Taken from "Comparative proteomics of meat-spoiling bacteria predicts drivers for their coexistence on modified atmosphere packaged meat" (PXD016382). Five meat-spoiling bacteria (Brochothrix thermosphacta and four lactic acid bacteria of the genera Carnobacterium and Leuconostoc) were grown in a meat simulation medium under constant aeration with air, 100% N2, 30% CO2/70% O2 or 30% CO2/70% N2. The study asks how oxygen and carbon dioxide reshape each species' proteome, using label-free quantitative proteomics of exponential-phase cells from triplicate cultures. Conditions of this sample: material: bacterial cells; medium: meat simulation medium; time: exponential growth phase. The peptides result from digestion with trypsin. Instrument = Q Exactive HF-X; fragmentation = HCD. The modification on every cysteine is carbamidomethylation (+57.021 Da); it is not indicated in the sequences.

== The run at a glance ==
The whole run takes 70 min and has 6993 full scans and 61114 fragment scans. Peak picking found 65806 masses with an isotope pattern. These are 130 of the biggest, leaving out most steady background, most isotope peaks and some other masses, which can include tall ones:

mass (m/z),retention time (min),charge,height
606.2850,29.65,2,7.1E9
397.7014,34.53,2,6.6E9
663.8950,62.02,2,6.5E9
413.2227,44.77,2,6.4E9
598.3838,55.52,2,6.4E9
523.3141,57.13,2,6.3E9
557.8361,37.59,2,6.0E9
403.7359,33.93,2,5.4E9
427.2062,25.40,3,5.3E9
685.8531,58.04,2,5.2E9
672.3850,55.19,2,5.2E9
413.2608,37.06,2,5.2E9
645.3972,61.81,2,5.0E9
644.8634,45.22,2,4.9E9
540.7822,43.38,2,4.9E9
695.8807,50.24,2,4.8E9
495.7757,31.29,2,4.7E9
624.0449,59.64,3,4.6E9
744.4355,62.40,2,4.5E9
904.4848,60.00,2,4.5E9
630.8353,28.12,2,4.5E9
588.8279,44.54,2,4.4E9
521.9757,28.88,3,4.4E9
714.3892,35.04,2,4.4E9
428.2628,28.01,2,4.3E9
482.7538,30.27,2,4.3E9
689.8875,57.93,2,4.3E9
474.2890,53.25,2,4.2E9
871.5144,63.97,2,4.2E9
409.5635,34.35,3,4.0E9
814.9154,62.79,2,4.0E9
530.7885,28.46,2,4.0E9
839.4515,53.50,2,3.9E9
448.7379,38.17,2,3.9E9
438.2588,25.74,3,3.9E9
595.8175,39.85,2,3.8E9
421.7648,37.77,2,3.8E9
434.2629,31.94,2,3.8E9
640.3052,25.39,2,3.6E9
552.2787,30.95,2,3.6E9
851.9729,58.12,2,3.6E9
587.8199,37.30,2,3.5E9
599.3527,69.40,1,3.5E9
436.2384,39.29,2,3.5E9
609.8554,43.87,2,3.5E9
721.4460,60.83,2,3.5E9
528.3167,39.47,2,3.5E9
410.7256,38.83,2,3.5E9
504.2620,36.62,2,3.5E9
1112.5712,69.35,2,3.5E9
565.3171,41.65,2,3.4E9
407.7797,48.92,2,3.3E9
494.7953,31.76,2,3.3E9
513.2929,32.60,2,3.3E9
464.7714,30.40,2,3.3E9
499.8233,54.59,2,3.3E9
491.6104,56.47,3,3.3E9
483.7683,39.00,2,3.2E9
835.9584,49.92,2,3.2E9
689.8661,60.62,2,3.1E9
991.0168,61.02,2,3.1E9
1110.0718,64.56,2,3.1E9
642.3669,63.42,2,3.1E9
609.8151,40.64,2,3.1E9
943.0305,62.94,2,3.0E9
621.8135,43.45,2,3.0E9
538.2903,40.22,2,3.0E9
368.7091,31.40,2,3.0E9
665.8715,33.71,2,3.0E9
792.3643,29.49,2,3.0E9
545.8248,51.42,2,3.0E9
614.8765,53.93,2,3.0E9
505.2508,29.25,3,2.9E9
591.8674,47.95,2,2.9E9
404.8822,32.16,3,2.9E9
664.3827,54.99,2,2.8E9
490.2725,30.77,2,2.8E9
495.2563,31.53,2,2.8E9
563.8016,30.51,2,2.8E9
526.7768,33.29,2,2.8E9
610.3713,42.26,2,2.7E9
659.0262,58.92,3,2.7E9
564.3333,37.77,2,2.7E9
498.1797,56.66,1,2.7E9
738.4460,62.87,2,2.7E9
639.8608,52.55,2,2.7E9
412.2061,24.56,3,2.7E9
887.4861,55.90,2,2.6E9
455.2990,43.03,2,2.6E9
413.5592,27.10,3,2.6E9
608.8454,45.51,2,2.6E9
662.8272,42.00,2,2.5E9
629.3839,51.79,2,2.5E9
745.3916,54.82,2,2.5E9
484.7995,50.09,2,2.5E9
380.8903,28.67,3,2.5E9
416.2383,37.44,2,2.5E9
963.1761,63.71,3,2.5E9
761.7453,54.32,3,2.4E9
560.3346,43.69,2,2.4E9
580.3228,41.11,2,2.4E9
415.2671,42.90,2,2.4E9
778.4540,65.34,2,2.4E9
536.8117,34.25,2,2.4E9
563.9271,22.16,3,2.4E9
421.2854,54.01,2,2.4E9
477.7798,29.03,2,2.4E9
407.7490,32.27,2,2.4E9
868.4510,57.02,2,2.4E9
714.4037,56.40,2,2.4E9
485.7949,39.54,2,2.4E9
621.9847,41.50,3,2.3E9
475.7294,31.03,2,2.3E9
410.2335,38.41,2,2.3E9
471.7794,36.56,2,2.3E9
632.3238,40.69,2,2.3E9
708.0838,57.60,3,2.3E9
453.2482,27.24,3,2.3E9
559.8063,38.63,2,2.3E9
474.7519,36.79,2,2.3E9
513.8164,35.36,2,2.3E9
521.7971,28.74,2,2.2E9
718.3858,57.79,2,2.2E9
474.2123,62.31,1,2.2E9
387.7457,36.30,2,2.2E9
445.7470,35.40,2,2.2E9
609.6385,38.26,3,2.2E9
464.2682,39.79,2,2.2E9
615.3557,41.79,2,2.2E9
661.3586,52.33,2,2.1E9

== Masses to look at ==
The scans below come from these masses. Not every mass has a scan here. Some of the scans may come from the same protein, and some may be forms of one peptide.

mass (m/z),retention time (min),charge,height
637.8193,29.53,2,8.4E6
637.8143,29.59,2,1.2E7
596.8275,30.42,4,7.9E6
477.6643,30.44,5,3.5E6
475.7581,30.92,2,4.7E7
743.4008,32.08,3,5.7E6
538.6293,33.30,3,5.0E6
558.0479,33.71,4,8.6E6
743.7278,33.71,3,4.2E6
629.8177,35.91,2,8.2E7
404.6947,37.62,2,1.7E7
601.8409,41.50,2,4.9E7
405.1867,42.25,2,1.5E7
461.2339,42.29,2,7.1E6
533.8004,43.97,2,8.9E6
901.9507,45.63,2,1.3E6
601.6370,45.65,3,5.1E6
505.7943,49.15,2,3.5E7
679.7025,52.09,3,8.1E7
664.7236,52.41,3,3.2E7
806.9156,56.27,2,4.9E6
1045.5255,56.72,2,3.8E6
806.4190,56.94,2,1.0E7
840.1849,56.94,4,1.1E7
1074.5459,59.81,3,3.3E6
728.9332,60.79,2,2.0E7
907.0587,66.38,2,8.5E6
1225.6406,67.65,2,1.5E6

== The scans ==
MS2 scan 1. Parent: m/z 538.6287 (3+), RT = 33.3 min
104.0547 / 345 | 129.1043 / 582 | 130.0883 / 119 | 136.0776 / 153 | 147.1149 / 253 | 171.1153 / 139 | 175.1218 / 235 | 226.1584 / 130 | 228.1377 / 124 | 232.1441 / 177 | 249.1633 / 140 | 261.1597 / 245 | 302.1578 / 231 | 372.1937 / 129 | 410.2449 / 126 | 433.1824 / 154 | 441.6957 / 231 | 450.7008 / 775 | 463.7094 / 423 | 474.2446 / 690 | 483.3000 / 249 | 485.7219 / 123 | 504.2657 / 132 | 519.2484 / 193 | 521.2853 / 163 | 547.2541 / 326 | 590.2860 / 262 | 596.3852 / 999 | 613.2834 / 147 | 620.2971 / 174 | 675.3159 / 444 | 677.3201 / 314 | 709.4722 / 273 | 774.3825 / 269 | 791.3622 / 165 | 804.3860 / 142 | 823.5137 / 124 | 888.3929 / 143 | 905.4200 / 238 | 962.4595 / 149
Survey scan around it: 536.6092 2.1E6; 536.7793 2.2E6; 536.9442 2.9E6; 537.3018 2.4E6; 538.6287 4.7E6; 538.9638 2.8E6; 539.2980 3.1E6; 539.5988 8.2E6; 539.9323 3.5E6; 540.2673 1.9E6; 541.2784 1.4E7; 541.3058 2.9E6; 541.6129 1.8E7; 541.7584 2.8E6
Sequences that fit:
1) KPTVGLLNNGTEENK | very strong, 99%
Protein: Phosphate acyltransferase (plsX, A0AAW8R9F9)
Annotation: b6 596.3852, y1-H2O 129.1043, y6 677.3201, b7 709.4722, y1 147.1149, b5 483.3000, y2 261.1597, y4 519.2484, y5 620.2971, y7 791.3622, b2 226.1584, y3-H2O 372.1937, b8 823.5137, y1-NH3 130.0883

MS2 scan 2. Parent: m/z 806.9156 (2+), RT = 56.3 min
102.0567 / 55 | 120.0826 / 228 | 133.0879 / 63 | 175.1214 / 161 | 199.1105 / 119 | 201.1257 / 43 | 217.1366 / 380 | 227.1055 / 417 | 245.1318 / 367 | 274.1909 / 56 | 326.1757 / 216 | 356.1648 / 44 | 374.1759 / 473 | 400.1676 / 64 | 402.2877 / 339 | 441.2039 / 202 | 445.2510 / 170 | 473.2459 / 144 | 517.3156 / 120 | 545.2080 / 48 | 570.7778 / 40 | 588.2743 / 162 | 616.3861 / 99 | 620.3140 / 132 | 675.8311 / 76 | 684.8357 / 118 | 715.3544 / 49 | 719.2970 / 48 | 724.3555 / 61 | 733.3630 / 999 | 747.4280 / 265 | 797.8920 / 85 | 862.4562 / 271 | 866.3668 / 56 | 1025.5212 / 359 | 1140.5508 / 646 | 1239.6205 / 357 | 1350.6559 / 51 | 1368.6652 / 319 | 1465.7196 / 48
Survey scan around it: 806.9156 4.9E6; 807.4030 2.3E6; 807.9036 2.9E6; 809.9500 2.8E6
Sequences that fit: unknown

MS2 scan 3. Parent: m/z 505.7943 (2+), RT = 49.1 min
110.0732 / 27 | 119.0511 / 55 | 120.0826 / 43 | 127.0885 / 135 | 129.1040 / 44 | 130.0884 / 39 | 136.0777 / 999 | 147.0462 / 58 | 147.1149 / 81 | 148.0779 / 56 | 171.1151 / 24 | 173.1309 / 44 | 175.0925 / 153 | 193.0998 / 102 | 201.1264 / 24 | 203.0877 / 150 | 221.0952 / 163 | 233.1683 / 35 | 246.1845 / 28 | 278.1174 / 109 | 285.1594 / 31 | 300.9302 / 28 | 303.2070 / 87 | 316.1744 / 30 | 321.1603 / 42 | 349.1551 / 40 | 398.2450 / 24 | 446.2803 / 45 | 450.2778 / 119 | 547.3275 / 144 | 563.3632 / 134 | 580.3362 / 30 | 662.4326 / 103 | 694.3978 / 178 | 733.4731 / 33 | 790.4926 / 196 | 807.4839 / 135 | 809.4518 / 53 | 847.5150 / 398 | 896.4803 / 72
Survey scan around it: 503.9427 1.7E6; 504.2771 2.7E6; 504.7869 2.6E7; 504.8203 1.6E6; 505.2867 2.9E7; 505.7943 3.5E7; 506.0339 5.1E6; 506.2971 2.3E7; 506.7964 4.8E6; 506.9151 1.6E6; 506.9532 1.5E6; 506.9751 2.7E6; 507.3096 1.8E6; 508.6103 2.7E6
Sequences that fit:
1) YGGAVLFGVK | very strong, 99%
Protein: Phosphate acyltransferase (plsX, A0AAW8R9F9)
Annotation: imm(Y) 136.0777, y9 847.5150, y8 790.4926, b2 221.0952, y5 563.3632, y4 450.2778, b3 278.1174, y6 662.4326, a2 193.0998, y3 303.2070, y1 147.1149, y1-H2O 129.1040, imm(F) 120.0826, a4 321.1603, b4 349.1551, y1-NH3 130.0884, y7 733.4731, internal GGAV 285.1594, y2 246.1845, internal AV 171.1151

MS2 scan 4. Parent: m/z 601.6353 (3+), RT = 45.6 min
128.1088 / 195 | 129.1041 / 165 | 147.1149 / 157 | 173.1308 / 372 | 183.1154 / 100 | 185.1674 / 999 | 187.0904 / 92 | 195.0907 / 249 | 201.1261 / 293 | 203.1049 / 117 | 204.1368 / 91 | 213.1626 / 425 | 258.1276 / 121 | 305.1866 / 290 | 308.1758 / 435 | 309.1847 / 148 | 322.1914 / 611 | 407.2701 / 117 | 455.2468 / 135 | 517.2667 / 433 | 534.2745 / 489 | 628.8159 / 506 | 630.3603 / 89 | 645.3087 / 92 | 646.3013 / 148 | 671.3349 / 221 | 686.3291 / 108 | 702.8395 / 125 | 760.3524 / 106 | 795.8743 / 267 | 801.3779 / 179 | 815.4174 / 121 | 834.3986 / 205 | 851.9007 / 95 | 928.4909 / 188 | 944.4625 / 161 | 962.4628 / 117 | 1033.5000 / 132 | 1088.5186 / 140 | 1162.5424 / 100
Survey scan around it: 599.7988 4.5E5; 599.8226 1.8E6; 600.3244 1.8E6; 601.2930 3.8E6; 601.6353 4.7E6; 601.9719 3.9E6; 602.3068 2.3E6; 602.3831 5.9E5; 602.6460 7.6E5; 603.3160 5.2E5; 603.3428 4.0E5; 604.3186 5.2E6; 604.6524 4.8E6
Sequences that fit:
1) LVADLEEAQYHPDFR | very strong, 99%
Protein: 2-succinylbenzoate--CoA ligase (menE, A0A7Z8CYQ9)
Annotation: a2 185.1674, y2 322.1914, y4 534.2745, b2 213.1626, y13++ 795.8743, y5 671.3349, y6 834.3986, y10++ 646.3013, y8 1033.5000, y11++ 702.8395, y7 962.4628, y12++ 760.3524, y9 1162.5424

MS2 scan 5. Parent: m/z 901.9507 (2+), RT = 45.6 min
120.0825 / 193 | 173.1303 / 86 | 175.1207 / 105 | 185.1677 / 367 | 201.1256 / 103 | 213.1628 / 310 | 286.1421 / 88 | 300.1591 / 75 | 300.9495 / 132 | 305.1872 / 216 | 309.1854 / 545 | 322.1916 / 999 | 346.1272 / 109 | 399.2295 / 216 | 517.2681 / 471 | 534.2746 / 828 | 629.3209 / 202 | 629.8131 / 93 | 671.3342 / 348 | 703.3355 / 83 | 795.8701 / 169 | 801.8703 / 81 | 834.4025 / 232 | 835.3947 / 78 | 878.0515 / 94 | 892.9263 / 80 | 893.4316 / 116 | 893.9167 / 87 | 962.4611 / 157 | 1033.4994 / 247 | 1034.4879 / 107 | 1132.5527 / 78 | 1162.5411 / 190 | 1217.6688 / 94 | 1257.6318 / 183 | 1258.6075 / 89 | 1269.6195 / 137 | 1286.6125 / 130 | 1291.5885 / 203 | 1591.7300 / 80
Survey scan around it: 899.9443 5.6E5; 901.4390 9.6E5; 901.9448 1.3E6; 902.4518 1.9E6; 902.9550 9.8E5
Same neutral mass as scan 4, in a different charge state and at about the same time. The peaks in common include that scan's y2, y4, y5, y6, y7, y8, y9 and y13++.
Sequences that fit:
1) LVADLEEAQYHPDFR | very strong, 99%
Protein: 2-succinylbenzoate--CoA ligase (menE, A0A7Z8CYQ9)
Annotation: y2 322.1916, y4 534.2746, a2 185.1677, y5 671.3342, b2 213.1628, y8 1033.4994, y6 834.4025, b4 399.2295, y10 1291.5885, imm(F) 120.0825, y9 1162.5411, y13++ 795.8701, y7 962.4611, b11 1269.6195, prec-NH3++ 893.4316, y1 175.1207, internal VAD 286.1421, internal ADL 300.1591

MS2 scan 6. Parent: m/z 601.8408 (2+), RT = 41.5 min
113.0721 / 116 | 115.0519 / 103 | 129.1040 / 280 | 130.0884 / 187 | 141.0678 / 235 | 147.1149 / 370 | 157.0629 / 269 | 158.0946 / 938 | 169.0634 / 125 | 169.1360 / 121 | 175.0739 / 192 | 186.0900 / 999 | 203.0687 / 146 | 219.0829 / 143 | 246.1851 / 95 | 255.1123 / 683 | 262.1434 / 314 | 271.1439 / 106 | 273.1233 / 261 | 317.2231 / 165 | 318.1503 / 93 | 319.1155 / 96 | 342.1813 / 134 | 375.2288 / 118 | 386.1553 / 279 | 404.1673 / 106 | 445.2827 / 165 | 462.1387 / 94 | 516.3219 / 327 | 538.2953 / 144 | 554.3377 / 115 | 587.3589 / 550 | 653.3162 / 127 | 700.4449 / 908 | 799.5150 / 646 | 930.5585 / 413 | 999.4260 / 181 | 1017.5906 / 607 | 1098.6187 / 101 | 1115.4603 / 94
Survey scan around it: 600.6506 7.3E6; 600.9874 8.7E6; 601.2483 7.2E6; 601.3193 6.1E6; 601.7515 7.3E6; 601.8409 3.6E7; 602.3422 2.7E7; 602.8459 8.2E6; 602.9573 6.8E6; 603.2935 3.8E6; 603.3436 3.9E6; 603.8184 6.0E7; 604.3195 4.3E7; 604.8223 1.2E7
Sequences that fit:
1) NASMVLAAQAVK | very strong, 99%
Protein: Phosphate acyltransferase (plsX, A0AAW8R9F9)
Annotation: b2 186.0900, a2 158.0946, y7 700.4449, b3-H2O 255.1123, y8 799.5150, y10 1017.5906, y6 587.3589, y9 930.5585, y1 147.1149, y5 516.3219, y1-H2O 129.1040, b4-H2O 386.1553, b3 273.1233, y1-NH3 130.0884, y4 445.2827, y3 317.2231, internal SM 219.0829, internal AAQA 342.1813, b2-NH3 169.0634, b4 404.1673, internal AAQ 271.1439, y2 246.1851, internal SMV 318.1503

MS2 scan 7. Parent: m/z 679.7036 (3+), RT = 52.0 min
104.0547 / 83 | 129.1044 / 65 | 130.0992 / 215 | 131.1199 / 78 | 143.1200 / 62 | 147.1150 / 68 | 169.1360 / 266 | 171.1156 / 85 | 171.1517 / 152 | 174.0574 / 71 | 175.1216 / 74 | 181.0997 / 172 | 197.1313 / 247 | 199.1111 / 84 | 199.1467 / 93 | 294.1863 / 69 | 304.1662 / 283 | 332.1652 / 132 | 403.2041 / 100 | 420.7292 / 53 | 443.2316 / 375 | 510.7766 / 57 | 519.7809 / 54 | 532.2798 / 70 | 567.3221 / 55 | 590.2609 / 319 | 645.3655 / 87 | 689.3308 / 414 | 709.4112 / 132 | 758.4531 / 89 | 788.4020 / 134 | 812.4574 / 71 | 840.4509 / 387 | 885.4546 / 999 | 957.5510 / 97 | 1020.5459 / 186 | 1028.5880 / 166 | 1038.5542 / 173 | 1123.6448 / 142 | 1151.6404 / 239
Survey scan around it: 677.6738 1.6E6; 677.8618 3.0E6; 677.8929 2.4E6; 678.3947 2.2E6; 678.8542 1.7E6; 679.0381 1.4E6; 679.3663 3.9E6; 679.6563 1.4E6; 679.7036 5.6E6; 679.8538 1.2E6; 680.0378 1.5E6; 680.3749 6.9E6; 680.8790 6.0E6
Sequences that fit:
1) GIDRPGLMPTLPVVGNDER picked at isotope +1 | very strong, 99%
Protein: Phosphate acyltransferase (plsX, A0AAW8R9F9)
Annotation: y8 885.4546, y6 689.3308, b8 840.4509, y8++ 443.2316, y5 590.2609, y2 304.1662, internal PV-CO 169.1360, internal PV 197.1313, b11 1151.6404, b10-H2O 1020.5459, b10 1038.5542, internal PT-H2O 181.0997, internal VV-CO 171.1517, a11 1123.6448, y7 788.4020, b7 709.4112, internal VV 199.1467, b2 171.1156, internal PT 199.1111, imm(M) 104.0547, y1 175.1216, a8 812.4574, a2 143.1200, b10-H2O++ 510.7766, b11-H2O++ 567.3221, b10++ 519.7809, b8++ 420.7292

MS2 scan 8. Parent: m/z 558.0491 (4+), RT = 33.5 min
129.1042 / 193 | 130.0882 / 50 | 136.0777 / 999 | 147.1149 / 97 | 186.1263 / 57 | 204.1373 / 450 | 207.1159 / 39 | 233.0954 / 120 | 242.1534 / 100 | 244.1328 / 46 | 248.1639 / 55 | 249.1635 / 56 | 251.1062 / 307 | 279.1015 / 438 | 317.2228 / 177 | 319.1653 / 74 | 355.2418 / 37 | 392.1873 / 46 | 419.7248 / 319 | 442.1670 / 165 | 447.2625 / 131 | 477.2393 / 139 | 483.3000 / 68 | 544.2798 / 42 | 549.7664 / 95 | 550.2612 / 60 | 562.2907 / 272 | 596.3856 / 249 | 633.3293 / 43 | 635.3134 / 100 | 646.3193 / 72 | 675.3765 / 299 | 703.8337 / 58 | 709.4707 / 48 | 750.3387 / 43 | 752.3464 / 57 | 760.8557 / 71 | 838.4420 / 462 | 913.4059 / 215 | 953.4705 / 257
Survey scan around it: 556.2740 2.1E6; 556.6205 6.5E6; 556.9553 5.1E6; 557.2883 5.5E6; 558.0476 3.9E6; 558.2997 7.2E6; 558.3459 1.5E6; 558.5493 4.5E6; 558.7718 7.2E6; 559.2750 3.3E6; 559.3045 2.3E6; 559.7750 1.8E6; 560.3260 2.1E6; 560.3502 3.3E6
Against scan 1, the neutral mass is about 615.30 Da heavier. The peaks in common include scan 1's b5, b6, b7 and y1.
Sequences that fit:
1) KPTVGLLNN[Deamidated]GTEENKGNDVTK | strong, 85%
2) something unlisted | very weak, 15%
Protein: Phosphate acyltransferase (plsX, A0AAW8R9F9)
Annotation: b6 596.3856, y1-H2O 129.1042, b5++ 242.1534, y1 147.1149, y12++ 646.3193, y14++ 760.8557, b5 483.3000, y13++ 703.8337, y14-NH3++ 752.3464, y2 248.1639, y1-NH3 130.0882, b7 709.4707, y6 633.3293, b7++ 355.2418

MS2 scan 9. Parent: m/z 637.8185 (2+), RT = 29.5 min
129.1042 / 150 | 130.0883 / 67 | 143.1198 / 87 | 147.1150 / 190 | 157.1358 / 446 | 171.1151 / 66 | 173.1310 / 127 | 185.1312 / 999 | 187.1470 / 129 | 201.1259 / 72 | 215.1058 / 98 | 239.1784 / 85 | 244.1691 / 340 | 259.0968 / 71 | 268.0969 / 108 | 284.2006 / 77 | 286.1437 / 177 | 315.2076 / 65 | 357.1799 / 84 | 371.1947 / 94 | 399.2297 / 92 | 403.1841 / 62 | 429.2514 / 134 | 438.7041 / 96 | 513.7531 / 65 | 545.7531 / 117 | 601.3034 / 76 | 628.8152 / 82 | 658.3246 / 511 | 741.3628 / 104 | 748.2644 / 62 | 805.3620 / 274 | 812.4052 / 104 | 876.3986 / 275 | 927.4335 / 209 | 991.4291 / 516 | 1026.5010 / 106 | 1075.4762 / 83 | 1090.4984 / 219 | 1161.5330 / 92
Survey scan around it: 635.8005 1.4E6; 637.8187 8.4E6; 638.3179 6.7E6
Sequences that fit:
1) IAVDAM[Oxidation]GGDNAPK | very strong, 99%
Protein: Phosphate acyltransferase (plsX, A0AAW8R9F9)
Annotation: b2 185.1312, y10 991.4291, y7 658.3246, a2 157.1358, y2 244.1691, y9 876.3986, y8 805.3620, y11 1090.4984, y10-CH4SO 927.4335, y1 147.1150, internal AVD 286.1437, y1-H2O 129.1042, y4 429.2514, y11++ 545.7531, y11-CH4SO 1026.5010, y9-CH4SO 812.4052, y8-CH4SO 741.3628, internal VD 215.1058, y9++ 438.7041, y12 1161.5330, b4 399.2297, internal AV-CO 143.1198, internal AVDA 357.1799, prec-H2O++ 628.8152, b3 284.2006, y6 601.3034, y1-NH3 130.0883, internal AV 171.1151, y3 315.2076, y11-CH4SO++ 513.7531, y8++ 403.1841

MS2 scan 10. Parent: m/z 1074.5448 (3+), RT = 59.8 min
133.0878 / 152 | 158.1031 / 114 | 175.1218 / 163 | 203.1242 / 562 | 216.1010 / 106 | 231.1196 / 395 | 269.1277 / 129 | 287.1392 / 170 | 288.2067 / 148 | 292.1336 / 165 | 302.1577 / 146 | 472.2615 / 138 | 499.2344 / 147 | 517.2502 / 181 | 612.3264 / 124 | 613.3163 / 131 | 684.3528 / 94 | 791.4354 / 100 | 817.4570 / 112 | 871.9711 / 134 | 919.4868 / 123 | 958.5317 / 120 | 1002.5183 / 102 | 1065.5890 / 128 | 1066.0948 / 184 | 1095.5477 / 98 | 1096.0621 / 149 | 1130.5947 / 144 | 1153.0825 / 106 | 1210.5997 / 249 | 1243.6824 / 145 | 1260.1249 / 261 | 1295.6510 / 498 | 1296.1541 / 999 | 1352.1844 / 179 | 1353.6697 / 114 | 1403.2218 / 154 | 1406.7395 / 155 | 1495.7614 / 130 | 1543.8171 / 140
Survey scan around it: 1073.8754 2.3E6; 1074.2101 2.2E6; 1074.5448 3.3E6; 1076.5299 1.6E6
Sequences that fit:
1) MVANTIAVDDADLEAFHYLNAQGTELEIR picked at isotope +2 | strong, 90%
Protein: PTS fructose transporter subunit IIB (CKN69_02925, A0A7Z8G545)
Annotation: y23++ M+1 1296.1541, a2 203.1242, y23++ 1295.6510, b2 231.1196, y22++ 1260.1249, y21++ 1210.5997, b5 517.2502, y24++ 1352.1844, internal ANT 287.1392, y1 175.1218, y12 1406.7395, y2 288.2067, b3 302.1577, y11 1243.6824, y10 1130.5947, y13 1543.8171, b6-NH3 613.3163, internal ANT-H2O 269.1277, b6-H2O 612.3264, y7 817.4570, y20++ 1153.0825, internal NT 216.1010, y17++ 1002.5183, b7-NH3 684.3528

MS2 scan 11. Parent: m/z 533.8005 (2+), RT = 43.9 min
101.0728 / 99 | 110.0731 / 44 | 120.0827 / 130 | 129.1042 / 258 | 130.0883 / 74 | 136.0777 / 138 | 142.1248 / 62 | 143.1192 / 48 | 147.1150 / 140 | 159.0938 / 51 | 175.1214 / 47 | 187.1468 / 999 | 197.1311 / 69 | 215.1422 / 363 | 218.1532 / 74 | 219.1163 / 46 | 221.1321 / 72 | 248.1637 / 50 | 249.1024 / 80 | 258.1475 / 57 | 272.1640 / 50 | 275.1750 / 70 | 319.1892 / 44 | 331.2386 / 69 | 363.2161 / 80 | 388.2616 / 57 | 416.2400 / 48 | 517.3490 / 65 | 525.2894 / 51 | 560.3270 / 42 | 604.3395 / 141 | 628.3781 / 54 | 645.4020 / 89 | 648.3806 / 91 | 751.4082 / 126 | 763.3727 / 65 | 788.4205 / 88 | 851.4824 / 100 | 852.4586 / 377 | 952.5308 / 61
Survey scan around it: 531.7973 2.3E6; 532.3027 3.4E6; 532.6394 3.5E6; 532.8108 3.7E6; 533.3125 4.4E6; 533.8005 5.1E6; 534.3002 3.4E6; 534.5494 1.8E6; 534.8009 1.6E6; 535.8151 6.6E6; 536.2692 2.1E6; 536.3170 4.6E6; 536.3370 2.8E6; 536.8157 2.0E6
Sequences that fit:
1) TLTFSELQK | very strong, 99%
Protein: 2-succinylbenzoate--CoA ligase (menE, A0A7Z8CYQ9)
Annotation: a2 187.1468, y7 852.4586, b2 215.1422, y1-H2O 129.1042, y5 604.3395, y1 147.1150, imm(F) 120.0827, y6 751.4082, imm(Q) 101.0728, y1-NH3 130.0883, y2 275.1750, b2-H2O 197.1311, y3 388.2616, y2-NH3 258.1475, prec-NH3++ 525.2894

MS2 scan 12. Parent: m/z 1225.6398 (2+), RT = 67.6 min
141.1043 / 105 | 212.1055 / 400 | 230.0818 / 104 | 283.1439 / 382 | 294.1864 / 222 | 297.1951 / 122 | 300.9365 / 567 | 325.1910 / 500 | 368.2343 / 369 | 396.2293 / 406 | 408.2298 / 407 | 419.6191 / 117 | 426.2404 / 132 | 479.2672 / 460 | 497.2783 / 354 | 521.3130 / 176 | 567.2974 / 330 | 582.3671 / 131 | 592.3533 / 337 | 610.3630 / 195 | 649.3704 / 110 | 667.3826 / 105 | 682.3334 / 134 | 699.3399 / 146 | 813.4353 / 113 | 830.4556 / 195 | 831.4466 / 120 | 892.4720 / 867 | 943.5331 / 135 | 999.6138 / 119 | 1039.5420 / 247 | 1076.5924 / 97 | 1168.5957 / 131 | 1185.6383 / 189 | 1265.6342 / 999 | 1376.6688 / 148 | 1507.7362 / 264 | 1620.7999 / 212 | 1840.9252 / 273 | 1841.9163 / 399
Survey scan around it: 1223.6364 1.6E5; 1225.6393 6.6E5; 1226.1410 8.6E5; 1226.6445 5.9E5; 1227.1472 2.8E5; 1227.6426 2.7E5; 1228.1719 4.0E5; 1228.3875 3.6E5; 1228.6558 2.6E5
Sequences that fit:
1) APNITIGYLNQPEFPLDSWFK | very strong, 99%
Protein: 2-succinylbenzoate--CoA ligase (menE, A0A7Z8CYQ9)
Annotation: y10 1265.6342, y7 892.4720, internal PNI 325.1910, b5-H2O 479.2672, b4 396.2293, internal PN 212.1055, y15 M+1 1841.9163, b3 283.1439, a4 368.2343, b5 497.2783, b6-H2O 592.3533, y4 567.2974, y15 1840.9252, y12 1507.7362, y8 1039.5420, y2 294.1864, y13 1620.7999, b6 610.3630, b8 830.4556, b11 1185.6383, y11-NH3 1376.6688, internal PEFPLD 699.3399, b9 943.5331, y5 682.3334, internal PNIT 426.2404, a6 582.3671, b11-NH3 1168.5957, b8-NH3 813.4353, b7-H2O 649.3704, b7 667.3826, a2 141.1043

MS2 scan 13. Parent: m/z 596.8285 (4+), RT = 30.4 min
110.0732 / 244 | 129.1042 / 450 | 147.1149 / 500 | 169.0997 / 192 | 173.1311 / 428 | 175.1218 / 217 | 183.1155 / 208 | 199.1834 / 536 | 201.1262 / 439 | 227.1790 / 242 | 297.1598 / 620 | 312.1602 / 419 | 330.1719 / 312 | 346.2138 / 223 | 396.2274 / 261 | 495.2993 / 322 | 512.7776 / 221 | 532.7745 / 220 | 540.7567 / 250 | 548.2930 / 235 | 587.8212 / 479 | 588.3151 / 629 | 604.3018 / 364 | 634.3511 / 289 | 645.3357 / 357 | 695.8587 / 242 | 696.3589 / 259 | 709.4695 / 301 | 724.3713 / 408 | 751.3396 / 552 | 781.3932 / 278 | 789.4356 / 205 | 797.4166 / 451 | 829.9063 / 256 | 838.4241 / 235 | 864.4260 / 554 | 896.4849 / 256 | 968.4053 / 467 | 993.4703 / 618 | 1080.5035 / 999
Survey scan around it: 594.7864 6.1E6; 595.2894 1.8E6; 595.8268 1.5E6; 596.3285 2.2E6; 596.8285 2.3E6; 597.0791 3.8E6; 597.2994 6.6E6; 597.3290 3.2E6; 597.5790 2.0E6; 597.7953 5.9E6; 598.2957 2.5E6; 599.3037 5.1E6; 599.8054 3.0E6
Relative to scan 8, the neutral mass is about 155.12 Da heavier. Recurring here: that scan's b7. Shifted by that mass, divided by the ion's charge: scan 8's y13++ to 781.3932 (y14++ here), y14++ to 838.4241 (y15++ here).
Sequences that fit:
1) KPTVGLLNNGTEENKGNDVTKR | strong, 90%
Protein: Phosphate acyltransferase (plsX, A0AAW8R9F9)
Annotation: y13++ 724.3713, y11++ 645.3357, b7 709.4695, y14++ 781.3932, y12++ M+1 696.3589, y15-NH3++ 829.9063, y12++ 695.8587, y15++ 838.4241, y1 175.1218, y7 789.4356
Likely also present: ISELM[Oxidation]EEAQK/2 at m/z 597.30, with y1 147.1149, b2 201.1262, b3 330.1719, y3 346.2138, y5 604.3018, y6 751.3396, y7 864.4260, y8 993.4703, y9 1080.5035

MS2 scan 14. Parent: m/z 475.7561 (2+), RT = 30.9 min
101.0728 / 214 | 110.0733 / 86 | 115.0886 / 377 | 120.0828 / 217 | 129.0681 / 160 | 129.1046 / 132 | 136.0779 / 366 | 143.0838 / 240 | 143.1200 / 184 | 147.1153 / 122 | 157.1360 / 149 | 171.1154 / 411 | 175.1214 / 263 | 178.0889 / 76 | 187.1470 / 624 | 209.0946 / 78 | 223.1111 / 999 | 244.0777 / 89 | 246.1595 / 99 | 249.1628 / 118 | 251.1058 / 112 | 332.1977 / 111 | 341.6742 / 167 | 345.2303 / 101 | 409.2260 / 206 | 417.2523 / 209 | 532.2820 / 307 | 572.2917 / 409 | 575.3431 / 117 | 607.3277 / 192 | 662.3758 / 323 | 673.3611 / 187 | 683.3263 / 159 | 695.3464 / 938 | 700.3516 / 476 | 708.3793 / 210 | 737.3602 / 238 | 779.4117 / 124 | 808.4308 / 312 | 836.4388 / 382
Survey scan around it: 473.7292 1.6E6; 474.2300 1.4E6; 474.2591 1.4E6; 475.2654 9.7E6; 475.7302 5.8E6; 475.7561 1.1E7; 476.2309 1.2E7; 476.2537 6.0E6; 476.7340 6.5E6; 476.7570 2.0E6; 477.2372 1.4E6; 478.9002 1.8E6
Sequences that fit:
1) AAIYDNGVK | very strong, 99%
Protein: Phosphate acyltransferase (plsX, A0AAW8R9F9)
Annotation: y6 695.3464, a2 115.0886, imm(Y) 136.0779, y7 808.4308, y5 532.2820, b2 143.0838, y4 417.2523, y1-H2O 129.1046, y1 147.1153
Likely also present: LGATFQQGK/2 at m/z 475.27, with b2 171.1154, y3 332.1977, y5 607.3277, y6 708.3793, y7 779.4117, y8 836.4388

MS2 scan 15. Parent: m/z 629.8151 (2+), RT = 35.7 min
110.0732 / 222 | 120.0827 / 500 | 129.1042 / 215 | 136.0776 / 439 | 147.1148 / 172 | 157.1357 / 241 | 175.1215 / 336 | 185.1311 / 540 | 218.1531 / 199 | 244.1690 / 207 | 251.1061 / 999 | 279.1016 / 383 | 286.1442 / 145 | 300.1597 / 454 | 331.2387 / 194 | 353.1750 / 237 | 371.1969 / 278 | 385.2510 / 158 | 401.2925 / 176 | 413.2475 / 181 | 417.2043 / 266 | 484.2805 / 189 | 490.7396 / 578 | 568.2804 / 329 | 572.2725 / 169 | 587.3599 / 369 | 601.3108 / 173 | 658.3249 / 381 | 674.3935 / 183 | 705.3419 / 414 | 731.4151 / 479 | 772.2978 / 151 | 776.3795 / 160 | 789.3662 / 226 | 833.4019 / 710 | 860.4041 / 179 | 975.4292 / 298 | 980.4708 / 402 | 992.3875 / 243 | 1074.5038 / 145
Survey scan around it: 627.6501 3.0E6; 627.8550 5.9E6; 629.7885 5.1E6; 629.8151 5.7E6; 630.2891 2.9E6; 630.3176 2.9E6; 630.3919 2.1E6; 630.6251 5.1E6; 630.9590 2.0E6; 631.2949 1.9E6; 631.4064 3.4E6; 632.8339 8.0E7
Compared with scan 9, the neutral mass is about 16.01 Da lighter. The peaks in common include scan 9's b2, y1 and y2. Moved by the same mass: scan 9's y8 to 789.3662, y9 to 860.4041, y10 to 975.4292, y11 to 1074.5038.
Sequences that fit:
1) IAVDAMGGDNAPK | very strong, 99%
Protein: Phosphate acyltransferase (plsX, A0AAW8R9F9)
Annotation: b2 185.1311, y10 975.4292, a2 157.1357, y8 789.3662, y1-H2O 129.1042, y2 244.1690, y9 860.4041, b6 601.3108, y1 147.1148, internal AVD 286.1442, y11 1074.5038
Likely also present: DYFGAHTYER/2 at m/z 629.79, with y1 175.1215, b2 279.1016, y4 568.2804, y5 705.3419, y6 776.3795, y7 833.4019, y8 980.4708

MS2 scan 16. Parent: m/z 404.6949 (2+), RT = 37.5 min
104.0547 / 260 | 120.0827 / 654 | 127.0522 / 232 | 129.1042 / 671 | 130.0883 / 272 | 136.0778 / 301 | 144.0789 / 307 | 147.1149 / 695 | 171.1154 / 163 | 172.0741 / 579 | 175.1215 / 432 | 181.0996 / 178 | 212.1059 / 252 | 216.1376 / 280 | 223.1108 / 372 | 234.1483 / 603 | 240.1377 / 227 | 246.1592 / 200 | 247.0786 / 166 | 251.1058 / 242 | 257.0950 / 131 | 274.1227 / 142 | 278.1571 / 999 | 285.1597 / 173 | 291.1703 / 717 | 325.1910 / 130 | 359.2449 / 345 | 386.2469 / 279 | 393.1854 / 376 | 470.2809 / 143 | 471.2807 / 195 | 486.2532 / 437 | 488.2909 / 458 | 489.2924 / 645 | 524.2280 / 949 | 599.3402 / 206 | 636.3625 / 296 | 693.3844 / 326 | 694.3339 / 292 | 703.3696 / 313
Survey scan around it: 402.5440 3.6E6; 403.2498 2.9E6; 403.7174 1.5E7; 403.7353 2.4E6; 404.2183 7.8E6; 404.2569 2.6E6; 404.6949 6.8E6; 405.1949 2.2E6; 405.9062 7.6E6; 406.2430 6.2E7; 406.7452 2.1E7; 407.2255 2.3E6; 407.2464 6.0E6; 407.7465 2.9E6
Sequences that fit:
1) NGLMDMK | very strong, 99%
Protein: Phosphate acyltransferase (plsX, A0AAW8R9F9)
Annotation: y2 278.1571, y4 524.2280, y1 147.1149, y1-H2O 129.1042, b2 172.0741, y3 393.1854, a2 144.0789, y6 694.3339, y1-NH3 130.0883, imm(M) 104.0547, b3 285.1597

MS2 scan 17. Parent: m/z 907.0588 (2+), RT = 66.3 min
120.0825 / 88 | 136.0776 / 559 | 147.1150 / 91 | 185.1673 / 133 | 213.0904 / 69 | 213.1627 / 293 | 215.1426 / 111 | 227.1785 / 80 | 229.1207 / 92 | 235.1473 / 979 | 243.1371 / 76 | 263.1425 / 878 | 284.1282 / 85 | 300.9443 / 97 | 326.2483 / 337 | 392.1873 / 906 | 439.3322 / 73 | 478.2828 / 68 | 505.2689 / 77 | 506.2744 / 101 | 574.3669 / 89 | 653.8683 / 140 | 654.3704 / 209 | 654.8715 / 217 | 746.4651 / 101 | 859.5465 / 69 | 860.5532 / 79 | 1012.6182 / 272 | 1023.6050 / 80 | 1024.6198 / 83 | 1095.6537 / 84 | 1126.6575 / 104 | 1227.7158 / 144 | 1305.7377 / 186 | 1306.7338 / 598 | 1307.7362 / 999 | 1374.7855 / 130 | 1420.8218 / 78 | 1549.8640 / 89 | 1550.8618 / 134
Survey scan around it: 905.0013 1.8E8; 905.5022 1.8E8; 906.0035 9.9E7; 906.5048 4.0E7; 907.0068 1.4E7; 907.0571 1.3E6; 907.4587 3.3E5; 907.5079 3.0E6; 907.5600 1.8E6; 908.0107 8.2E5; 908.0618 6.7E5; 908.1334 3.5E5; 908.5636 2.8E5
Sequences that fit:
1) VILLFTNPIEVSQIVK | very strong, 99%
Protein: PTS fructose transporter subunit IIB (CKN69_02925, A0A7Z8G545)
Annotation: b3 326.2483, b2 213.1627, y9 1012.6182, y11 1227.7158, a2 185.1673, y12 1374.7855, y10 1126.6575, y1 147.1150, y5 574.3669, imm(F) 120.0825, b4 439.3322

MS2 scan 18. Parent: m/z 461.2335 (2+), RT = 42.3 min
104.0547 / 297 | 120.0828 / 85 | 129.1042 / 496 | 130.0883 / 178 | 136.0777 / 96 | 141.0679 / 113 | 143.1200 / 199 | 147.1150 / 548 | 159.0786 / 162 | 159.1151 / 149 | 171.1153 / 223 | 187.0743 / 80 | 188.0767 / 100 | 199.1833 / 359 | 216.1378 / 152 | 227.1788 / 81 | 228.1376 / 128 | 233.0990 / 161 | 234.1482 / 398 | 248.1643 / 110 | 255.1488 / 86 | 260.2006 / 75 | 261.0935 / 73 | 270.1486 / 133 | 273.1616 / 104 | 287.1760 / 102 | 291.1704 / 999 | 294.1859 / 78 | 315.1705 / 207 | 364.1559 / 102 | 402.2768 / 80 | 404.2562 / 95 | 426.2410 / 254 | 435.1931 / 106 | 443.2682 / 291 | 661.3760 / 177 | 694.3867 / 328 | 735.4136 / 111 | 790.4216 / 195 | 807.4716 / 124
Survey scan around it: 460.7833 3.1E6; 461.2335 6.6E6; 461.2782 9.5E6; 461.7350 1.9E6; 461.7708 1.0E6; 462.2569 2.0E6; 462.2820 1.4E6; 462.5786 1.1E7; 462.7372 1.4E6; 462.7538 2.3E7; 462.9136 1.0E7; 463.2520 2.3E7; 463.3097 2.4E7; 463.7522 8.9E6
Sequences that fit:
1) MENWLTK | very strong, 99%
Protein: 2-succinylbenzoate--CoA ligase (menE, A0A7Z8CYQ9)
Annotation: y1 147.1150, y1-H2O 129.1042, imm(M) 104.0547, y6 790.4216, y1-NH3 130.0883, y5 661.3760, a2 233.0990, y2 248.1643, b2 261.0935

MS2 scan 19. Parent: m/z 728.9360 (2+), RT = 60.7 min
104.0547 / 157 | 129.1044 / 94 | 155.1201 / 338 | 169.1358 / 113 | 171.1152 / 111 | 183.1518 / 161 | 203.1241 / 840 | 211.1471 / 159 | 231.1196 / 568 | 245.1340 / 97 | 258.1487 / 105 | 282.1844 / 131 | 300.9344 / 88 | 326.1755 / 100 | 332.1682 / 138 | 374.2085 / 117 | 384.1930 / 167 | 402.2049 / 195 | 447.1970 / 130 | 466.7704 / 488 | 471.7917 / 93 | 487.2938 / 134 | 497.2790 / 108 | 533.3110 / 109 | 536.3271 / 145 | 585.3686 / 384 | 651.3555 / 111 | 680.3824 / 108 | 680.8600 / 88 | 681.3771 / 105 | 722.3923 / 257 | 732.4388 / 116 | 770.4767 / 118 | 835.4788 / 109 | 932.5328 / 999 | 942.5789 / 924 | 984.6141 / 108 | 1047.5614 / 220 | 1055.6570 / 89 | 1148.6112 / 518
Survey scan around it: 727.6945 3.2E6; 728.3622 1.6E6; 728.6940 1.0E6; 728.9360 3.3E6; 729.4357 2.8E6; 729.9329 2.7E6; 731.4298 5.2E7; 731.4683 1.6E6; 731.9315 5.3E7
Sequences that fit:
1) IGSSGLPLFPVELK | strong, 90%
Protein: 2-succinylbenzoate--CoA ligase (menE, A0A7Z8CYQ9)
Annotation: y8 942.5789, y5 585.3686, b5 402.2049, b5-H2O 384.1930, a5 374.2085, y6 732.4388, b2 171.1152, b6-H2O 497.2790, b3 258.1487, internal PVE 326.1755, y1-H2O 129.1044, y8++ 471.7917, y9 1055.6570

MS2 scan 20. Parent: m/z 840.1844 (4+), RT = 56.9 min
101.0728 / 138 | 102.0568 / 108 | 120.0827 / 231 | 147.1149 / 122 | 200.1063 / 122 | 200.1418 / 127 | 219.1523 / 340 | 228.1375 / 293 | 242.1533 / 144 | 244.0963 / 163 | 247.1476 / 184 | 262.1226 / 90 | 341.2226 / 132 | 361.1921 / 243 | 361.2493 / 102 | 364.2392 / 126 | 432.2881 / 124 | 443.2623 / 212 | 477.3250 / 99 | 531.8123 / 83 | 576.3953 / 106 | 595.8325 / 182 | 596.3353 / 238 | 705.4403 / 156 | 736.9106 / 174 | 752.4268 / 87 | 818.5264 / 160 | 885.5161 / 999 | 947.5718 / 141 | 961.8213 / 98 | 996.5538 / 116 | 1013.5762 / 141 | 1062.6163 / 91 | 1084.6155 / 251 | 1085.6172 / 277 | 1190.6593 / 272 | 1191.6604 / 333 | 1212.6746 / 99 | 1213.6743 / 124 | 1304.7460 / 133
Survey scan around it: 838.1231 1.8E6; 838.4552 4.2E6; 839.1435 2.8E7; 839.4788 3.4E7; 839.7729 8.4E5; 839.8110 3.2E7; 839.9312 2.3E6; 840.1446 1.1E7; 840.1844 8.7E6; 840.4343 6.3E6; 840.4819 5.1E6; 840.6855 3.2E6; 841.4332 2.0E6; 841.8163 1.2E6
Sequences that fit: unidentified

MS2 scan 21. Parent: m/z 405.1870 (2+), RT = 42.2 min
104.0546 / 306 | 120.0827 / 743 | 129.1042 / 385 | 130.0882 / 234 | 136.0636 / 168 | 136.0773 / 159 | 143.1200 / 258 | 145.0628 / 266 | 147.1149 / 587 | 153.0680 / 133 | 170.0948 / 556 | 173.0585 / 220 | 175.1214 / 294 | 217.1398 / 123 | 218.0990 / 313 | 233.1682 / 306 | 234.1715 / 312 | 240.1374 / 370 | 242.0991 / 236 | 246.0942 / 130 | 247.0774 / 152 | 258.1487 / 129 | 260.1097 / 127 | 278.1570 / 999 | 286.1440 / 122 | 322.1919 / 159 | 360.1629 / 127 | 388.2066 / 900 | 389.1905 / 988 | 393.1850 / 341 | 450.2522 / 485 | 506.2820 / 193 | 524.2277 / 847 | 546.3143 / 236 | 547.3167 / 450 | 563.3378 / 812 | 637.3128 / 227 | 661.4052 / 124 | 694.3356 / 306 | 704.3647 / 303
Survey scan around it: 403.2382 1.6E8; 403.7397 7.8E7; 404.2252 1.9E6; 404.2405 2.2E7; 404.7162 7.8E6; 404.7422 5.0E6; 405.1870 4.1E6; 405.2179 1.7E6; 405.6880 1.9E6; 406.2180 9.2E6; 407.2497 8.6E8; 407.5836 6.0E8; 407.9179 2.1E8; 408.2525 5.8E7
Compared with scan 16, this peptide measures about 0.98 Da heavier. Recurring here: scan 16's y1, y2, y3, y4 and y6. Moved by the same mass: that scan's b2 to 173.0585, b3 to 286.1440.
Sequences that fit:
1) N[Deamidated]GLMDMK | very strong, 99%
Protein: Phosphate acyltransferase (plsX, A0AAW8R9F9)
Annotation: y2 278.1570, y4 524.2277, y1 147.1149, y1-H2O 129.1042, y3 393.1850, imm(M) 104.0546, y6 694.3356, a2 145.0628, y1-NH3 130.0882, y5 637.3128, b2 173.0585, a3 258.1487, internal LMD 360.1629, b3 286.1440

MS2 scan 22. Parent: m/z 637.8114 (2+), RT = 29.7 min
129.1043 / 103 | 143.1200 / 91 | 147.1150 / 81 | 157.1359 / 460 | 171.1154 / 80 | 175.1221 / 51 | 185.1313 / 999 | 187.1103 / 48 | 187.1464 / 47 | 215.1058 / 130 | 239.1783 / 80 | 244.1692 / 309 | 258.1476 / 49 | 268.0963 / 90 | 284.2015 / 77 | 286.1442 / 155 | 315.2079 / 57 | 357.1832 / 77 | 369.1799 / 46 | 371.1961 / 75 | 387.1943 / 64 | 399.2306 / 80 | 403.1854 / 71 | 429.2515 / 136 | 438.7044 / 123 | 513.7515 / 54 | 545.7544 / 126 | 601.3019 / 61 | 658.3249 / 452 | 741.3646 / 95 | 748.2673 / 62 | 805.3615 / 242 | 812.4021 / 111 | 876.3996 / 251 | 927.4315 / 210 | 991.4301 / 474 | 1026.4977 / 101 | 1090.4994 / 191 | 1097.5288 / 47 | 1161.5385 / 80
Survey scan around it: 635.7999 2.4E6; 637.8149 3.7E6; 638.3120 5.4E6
Same precursor as scan 9 and at about the same time. Shared peaks include that scan's y8, y8++, y9, y9++, y10, y11, y11++ and y12.
Sequences that fit:
1) IAVDAM[Oxidation]GGDNAPK | strong, 90%
Protein: Phosphate acyltransferase (plsX, A0AAW8R9F9)
Annotation: b2 185.1313, y10 991.4301, a2 157.1359, y7 658.3249, y2 244.1692, y9 876.3996, y8 805.3615, y10-CH4SO 927.4315, y11 1090.4994, internal AVD 286.1442, y4 429.2515, internal VD 215.1058, y11++ 545.7544, y9++ 438.7044, y9-CH4SO 812.4021, y1-H2O 129.1043, y11-CH4SO 1026.4977, y8-CH4SO 741.3646, internal AV-CO 143.1200, y1 147.1150, y12 1161.5385, internal AV 171.1154, b4 399.2306, internal AVDA 357.1832, b3 284.2015, y8++ 403.1854, y6 601.3019, y3 315.2079, y11-CH4SO++ 513.7515, internal VD-CO 187.1103

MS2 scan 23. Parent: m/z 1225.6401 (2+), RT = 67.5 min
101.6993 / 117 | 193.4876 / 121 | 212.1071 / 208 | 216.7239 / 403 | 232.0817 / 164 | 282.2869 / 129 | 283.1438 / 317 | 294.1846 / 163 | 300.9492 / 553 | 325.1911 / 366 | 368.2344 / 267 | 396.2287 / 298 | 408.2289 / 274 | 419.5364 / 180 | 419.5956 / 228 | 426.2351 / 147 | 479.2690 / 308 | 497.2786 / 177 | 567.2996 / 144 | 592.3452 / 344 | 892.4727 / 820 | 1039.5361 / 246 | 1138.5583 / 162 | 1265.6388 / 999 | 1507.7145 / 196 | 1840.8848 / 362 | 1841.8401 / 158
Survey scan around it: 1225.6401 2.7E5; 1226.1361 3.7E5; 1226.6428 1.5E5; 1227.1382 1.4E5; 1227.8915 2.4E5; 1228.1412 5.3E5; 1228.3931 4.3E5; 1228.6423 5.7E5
Same precursor as scan 12 and at about the same time. Shared peaks include scan 12's b3, b4, b5, y2, y4, y7, y8 and y10.
Sequences that fit:
1) APNITIGYLNQPEFPLDSWFK | very strong, 99%
Protein: 2-succinylbenzoate--CoA ligase (menE, A0A7Z8CYQ9)
Annotation: y10 1265.6388, y7 892.4727, internal PNI 325.1911, b3 283.1438, b5-H2O 479.2690, b4 396.2287, a4 368.2344, y8 1039.5361, internal PN 212.1071, b5 497.2786, y2 294.1846, y4 567.2996

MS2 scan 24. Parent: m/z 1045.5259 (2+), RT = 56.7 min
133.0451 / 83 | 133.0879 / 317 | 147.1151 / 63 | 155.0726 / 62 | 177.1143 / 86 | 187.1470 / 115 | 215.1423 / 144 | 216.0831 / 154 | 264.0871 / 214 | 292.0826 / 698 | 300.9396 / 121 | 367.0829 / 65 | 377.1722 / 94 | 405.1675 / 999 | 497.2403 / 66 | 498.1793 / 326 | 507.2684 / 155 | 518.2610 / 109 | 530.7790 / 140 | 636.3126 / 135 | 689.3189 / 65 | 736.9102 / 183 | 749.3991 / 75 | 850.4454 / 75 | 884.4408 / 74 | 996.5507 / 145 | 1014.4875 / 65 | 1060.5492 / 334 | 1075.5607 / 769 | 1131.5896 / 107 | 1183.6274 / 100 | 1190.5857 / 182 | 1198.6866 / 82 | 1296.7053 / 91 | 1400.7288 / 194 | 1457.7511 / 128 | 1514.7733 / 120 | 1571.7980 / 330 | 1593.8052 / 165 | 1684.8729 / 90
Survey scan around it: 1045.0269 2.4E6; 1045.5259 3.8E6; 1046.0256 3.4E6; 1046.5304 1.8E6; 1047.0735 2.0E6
Sequences that fit:
1) CMLLGGGPIDPQTLETCVK picked at isotope +1 | very strong, 99%
Protein: 2-succinylbenzoate--CoA ligase (menE, A0A7Z8CYQ9)
Annotation: b3 405.1675, y9 1075.5607, b2 292.0826, y15 1571.7980, a2 264.0871, y12 1400.7288, y10 1190.5857, y4 507.2684, internal TL 215.1423, y5 636.3126, y13 1457.7511, y14 1514.7733, internal TL-CO 187.1470, a3 377.1722, y16 1684.8729, a1 133.0451, y7 850.4454, y6 749.3991, b7 689.3189, b10 1014.4875, y1 147.1151

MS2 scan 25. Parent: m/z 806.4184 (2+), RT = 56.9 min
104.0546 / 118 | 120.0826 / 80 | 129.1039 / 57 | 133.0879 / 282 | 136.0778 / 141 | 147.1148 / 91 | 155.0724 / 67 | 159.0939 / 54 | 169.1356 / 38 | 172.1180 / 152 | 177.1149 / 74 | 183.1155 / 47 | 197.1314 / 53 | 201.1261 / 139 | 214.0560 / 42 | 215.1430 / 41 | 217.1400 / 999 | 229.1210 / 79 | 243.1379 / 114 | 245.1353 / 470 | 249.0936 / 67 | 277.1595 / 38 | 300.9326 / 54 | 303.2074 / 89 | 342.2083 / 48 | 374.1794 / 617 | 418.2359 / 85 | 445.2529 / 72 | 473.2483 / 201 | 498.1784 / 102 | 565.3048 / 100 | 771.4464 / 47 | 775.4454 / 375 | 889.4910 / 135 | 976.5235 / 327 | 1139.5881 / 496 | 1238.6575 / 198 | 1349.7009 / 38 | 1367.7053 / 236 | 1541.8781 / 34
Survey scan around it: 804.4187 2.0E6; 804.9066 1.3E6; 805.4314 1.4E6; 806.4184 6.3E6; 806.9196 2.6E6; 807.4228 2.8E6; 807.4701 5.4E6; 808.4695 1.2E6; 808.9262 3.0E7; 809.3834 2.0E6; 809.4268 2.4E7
Sequences that fit:
1) MIEVYSNPLFDGVK | very strong, 99%
Protein: PTS fructose transporter subunit IIB (CKN69_02925, A0A7Z8G545)
Annotation: a2 217.1400, b3 374.1794, y10 1139.5881, b2 245.1353, y7 775.4454, y9 976.5235, y12 1367.7053, b4 473.2483, y11 1238.6575, imm(Y) 136.0778, internal EV-CO 201.1261, y8 889.4910, imm(M) 104.0546, internal IE 243.1379, y5 565.3048, y1 147.1148, y3 303.2074, y4 418.2359, imm(F) 120.0826, internal EV 229.1210, y8++ 445.2529, y1-H2O 129.1039, internal IEV 342.2083, internal IE-CO 215.1430, y12-H2O 1349.7009

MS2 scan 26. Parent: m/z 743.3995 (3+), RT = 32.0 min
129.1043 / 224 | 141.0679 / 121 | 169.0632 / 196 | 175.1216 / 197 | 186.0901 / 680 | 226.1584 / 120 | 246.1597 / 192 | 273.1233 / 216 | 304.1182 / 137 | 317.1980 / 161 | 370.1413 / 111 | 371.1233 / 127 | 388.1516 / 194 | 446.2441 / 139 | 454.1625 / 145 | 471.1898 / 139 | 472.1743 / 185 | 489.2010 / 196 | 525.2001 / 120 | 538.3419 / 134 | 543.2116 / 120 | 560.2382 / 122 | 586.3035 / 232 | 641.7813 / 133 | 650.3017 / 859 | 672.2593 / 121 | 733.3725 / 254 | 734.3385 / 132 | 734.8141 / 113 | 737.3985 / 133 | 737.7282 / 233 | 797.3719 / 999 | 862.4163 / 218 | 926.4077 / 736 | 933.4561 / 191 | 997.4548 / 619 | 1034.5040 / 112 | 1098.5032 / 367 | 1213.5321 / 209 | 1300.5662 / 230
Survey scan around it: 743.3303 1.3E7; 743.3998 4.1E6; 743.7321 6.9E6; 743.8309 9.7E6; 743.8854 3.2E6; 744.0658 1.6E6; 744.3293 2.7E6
Sequences that fit:
1) KPTVGLLNNGTEENKGNDVTK | weak, 60%
2) something unlisted | weak, 40%
Protein: Phosphate acyltransferase (plsX, A0AAW8R9F9), if the peptide is right
Annotation: prec-H2O+++ M+1 737.7282, prec-H2O+++ 737.3985, b2 226.1584

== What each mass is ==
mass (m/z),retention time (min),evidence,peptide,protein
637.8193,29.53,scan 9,IAVDAM[Oxidation]GGDNAPK,plsX
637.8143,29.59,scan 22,IAVDAM[Oxidation]GGDNAPK,plsX
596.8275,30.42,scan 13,KPTVGLLNNGTEENKGNDVTKR,plsX
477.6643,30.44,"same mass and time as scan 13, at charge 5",KPTVGLLNNGTEENKGNDVTKR,plsX
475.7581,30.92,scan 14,AAIYDNGVK,plsX
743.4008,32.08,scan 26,KPTVGLLNNGTEENKGNDVTK (uncertain),"plsX, if the peptide is right"
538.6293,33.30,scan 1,KPTVGLLNNGTEENK,plsX
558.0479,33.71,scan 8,KPTVGLLNN[Deamidated]GTEENKGNDVTK,plsX
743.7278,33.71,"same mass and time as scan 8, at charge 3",KPTVGLLNN[Deamidated]GTEENKGNDVTK,plsX
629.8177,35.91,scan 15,IAVDAMGGDNAPK,plsX
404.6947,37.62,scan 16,NGLMDMK,plsX
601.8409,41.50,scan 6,NASMVLAAQAVK,plsX
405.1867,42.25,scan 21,N[Deamidated]GLMDMK,plsX
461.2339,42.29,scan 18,MENWLTK,menE
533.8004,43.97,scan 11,TLTFSELQK,menE
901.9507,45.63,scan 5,LVADLEEAQYHPDFR,menE
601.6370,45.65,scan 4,LVADLEEAQYHPDFR,menE
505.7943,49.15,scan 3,YGGAVLFGVK,plsX
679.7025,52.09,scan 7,GIDRPGLMPTLPVVGNDER picked at isotope +1,plsX
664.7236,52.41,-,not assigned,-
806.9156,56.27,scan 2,not assigned,-
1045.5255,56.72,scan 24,CMLLGGGPIDPQTLETCVK picked at isotope +1,menE
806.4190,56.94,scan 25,MIEVYSNPLFDGVK,PTS fructose transporter subunit IIB (A0A7Z8G545)
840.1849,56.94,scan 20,not assigned,-
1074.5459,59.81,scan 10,MVANTIAVDDADLEAFHYLNAQGTELEIR picked at isotope +2,PTS fructose transporter subunit IIB (A0A7Z8G545)
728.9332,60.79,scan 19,IGSSGLPLFPVELK,menE
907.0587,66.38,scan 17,VILLFTNPIEVSQIVK,PTS fructose transporter subunit IIB (A0A7Z8G545)
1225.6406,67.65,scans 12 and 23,APNITIGYLNQPEFPLDSWFK,menE

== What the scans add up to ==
- Scans 1, 3, 6, 7, 8, 9, 13, 14, 15, 16, 21 and 22: 9 peptides of Phosphate acyltransferase (plsX, A0AAW8R9F9). These scans cover residues 3-15, 76-87, 116-134, 171-192, 249-257, 267-273 and 281-290 of its 337 residues. Scan 26 may belong here too.
- Scans 4, 5, 11, 12, 18, 19, 23 and 24: 6 peptides of 2-succinylbenzoate--CoA ligase (menE, A0A7Z8CYQ9). These scans cover residues 1-7, 24-32, 243-276, 306-319 and 340-360 of its 478 residues.
- Scans 10, 17 and 25: 3 peptides of PTS fructose transporter subunit IIB (CKN69_02925, A0A7Z8G545). These scans cover residues 67-96 and 117-145 of its 164 residues.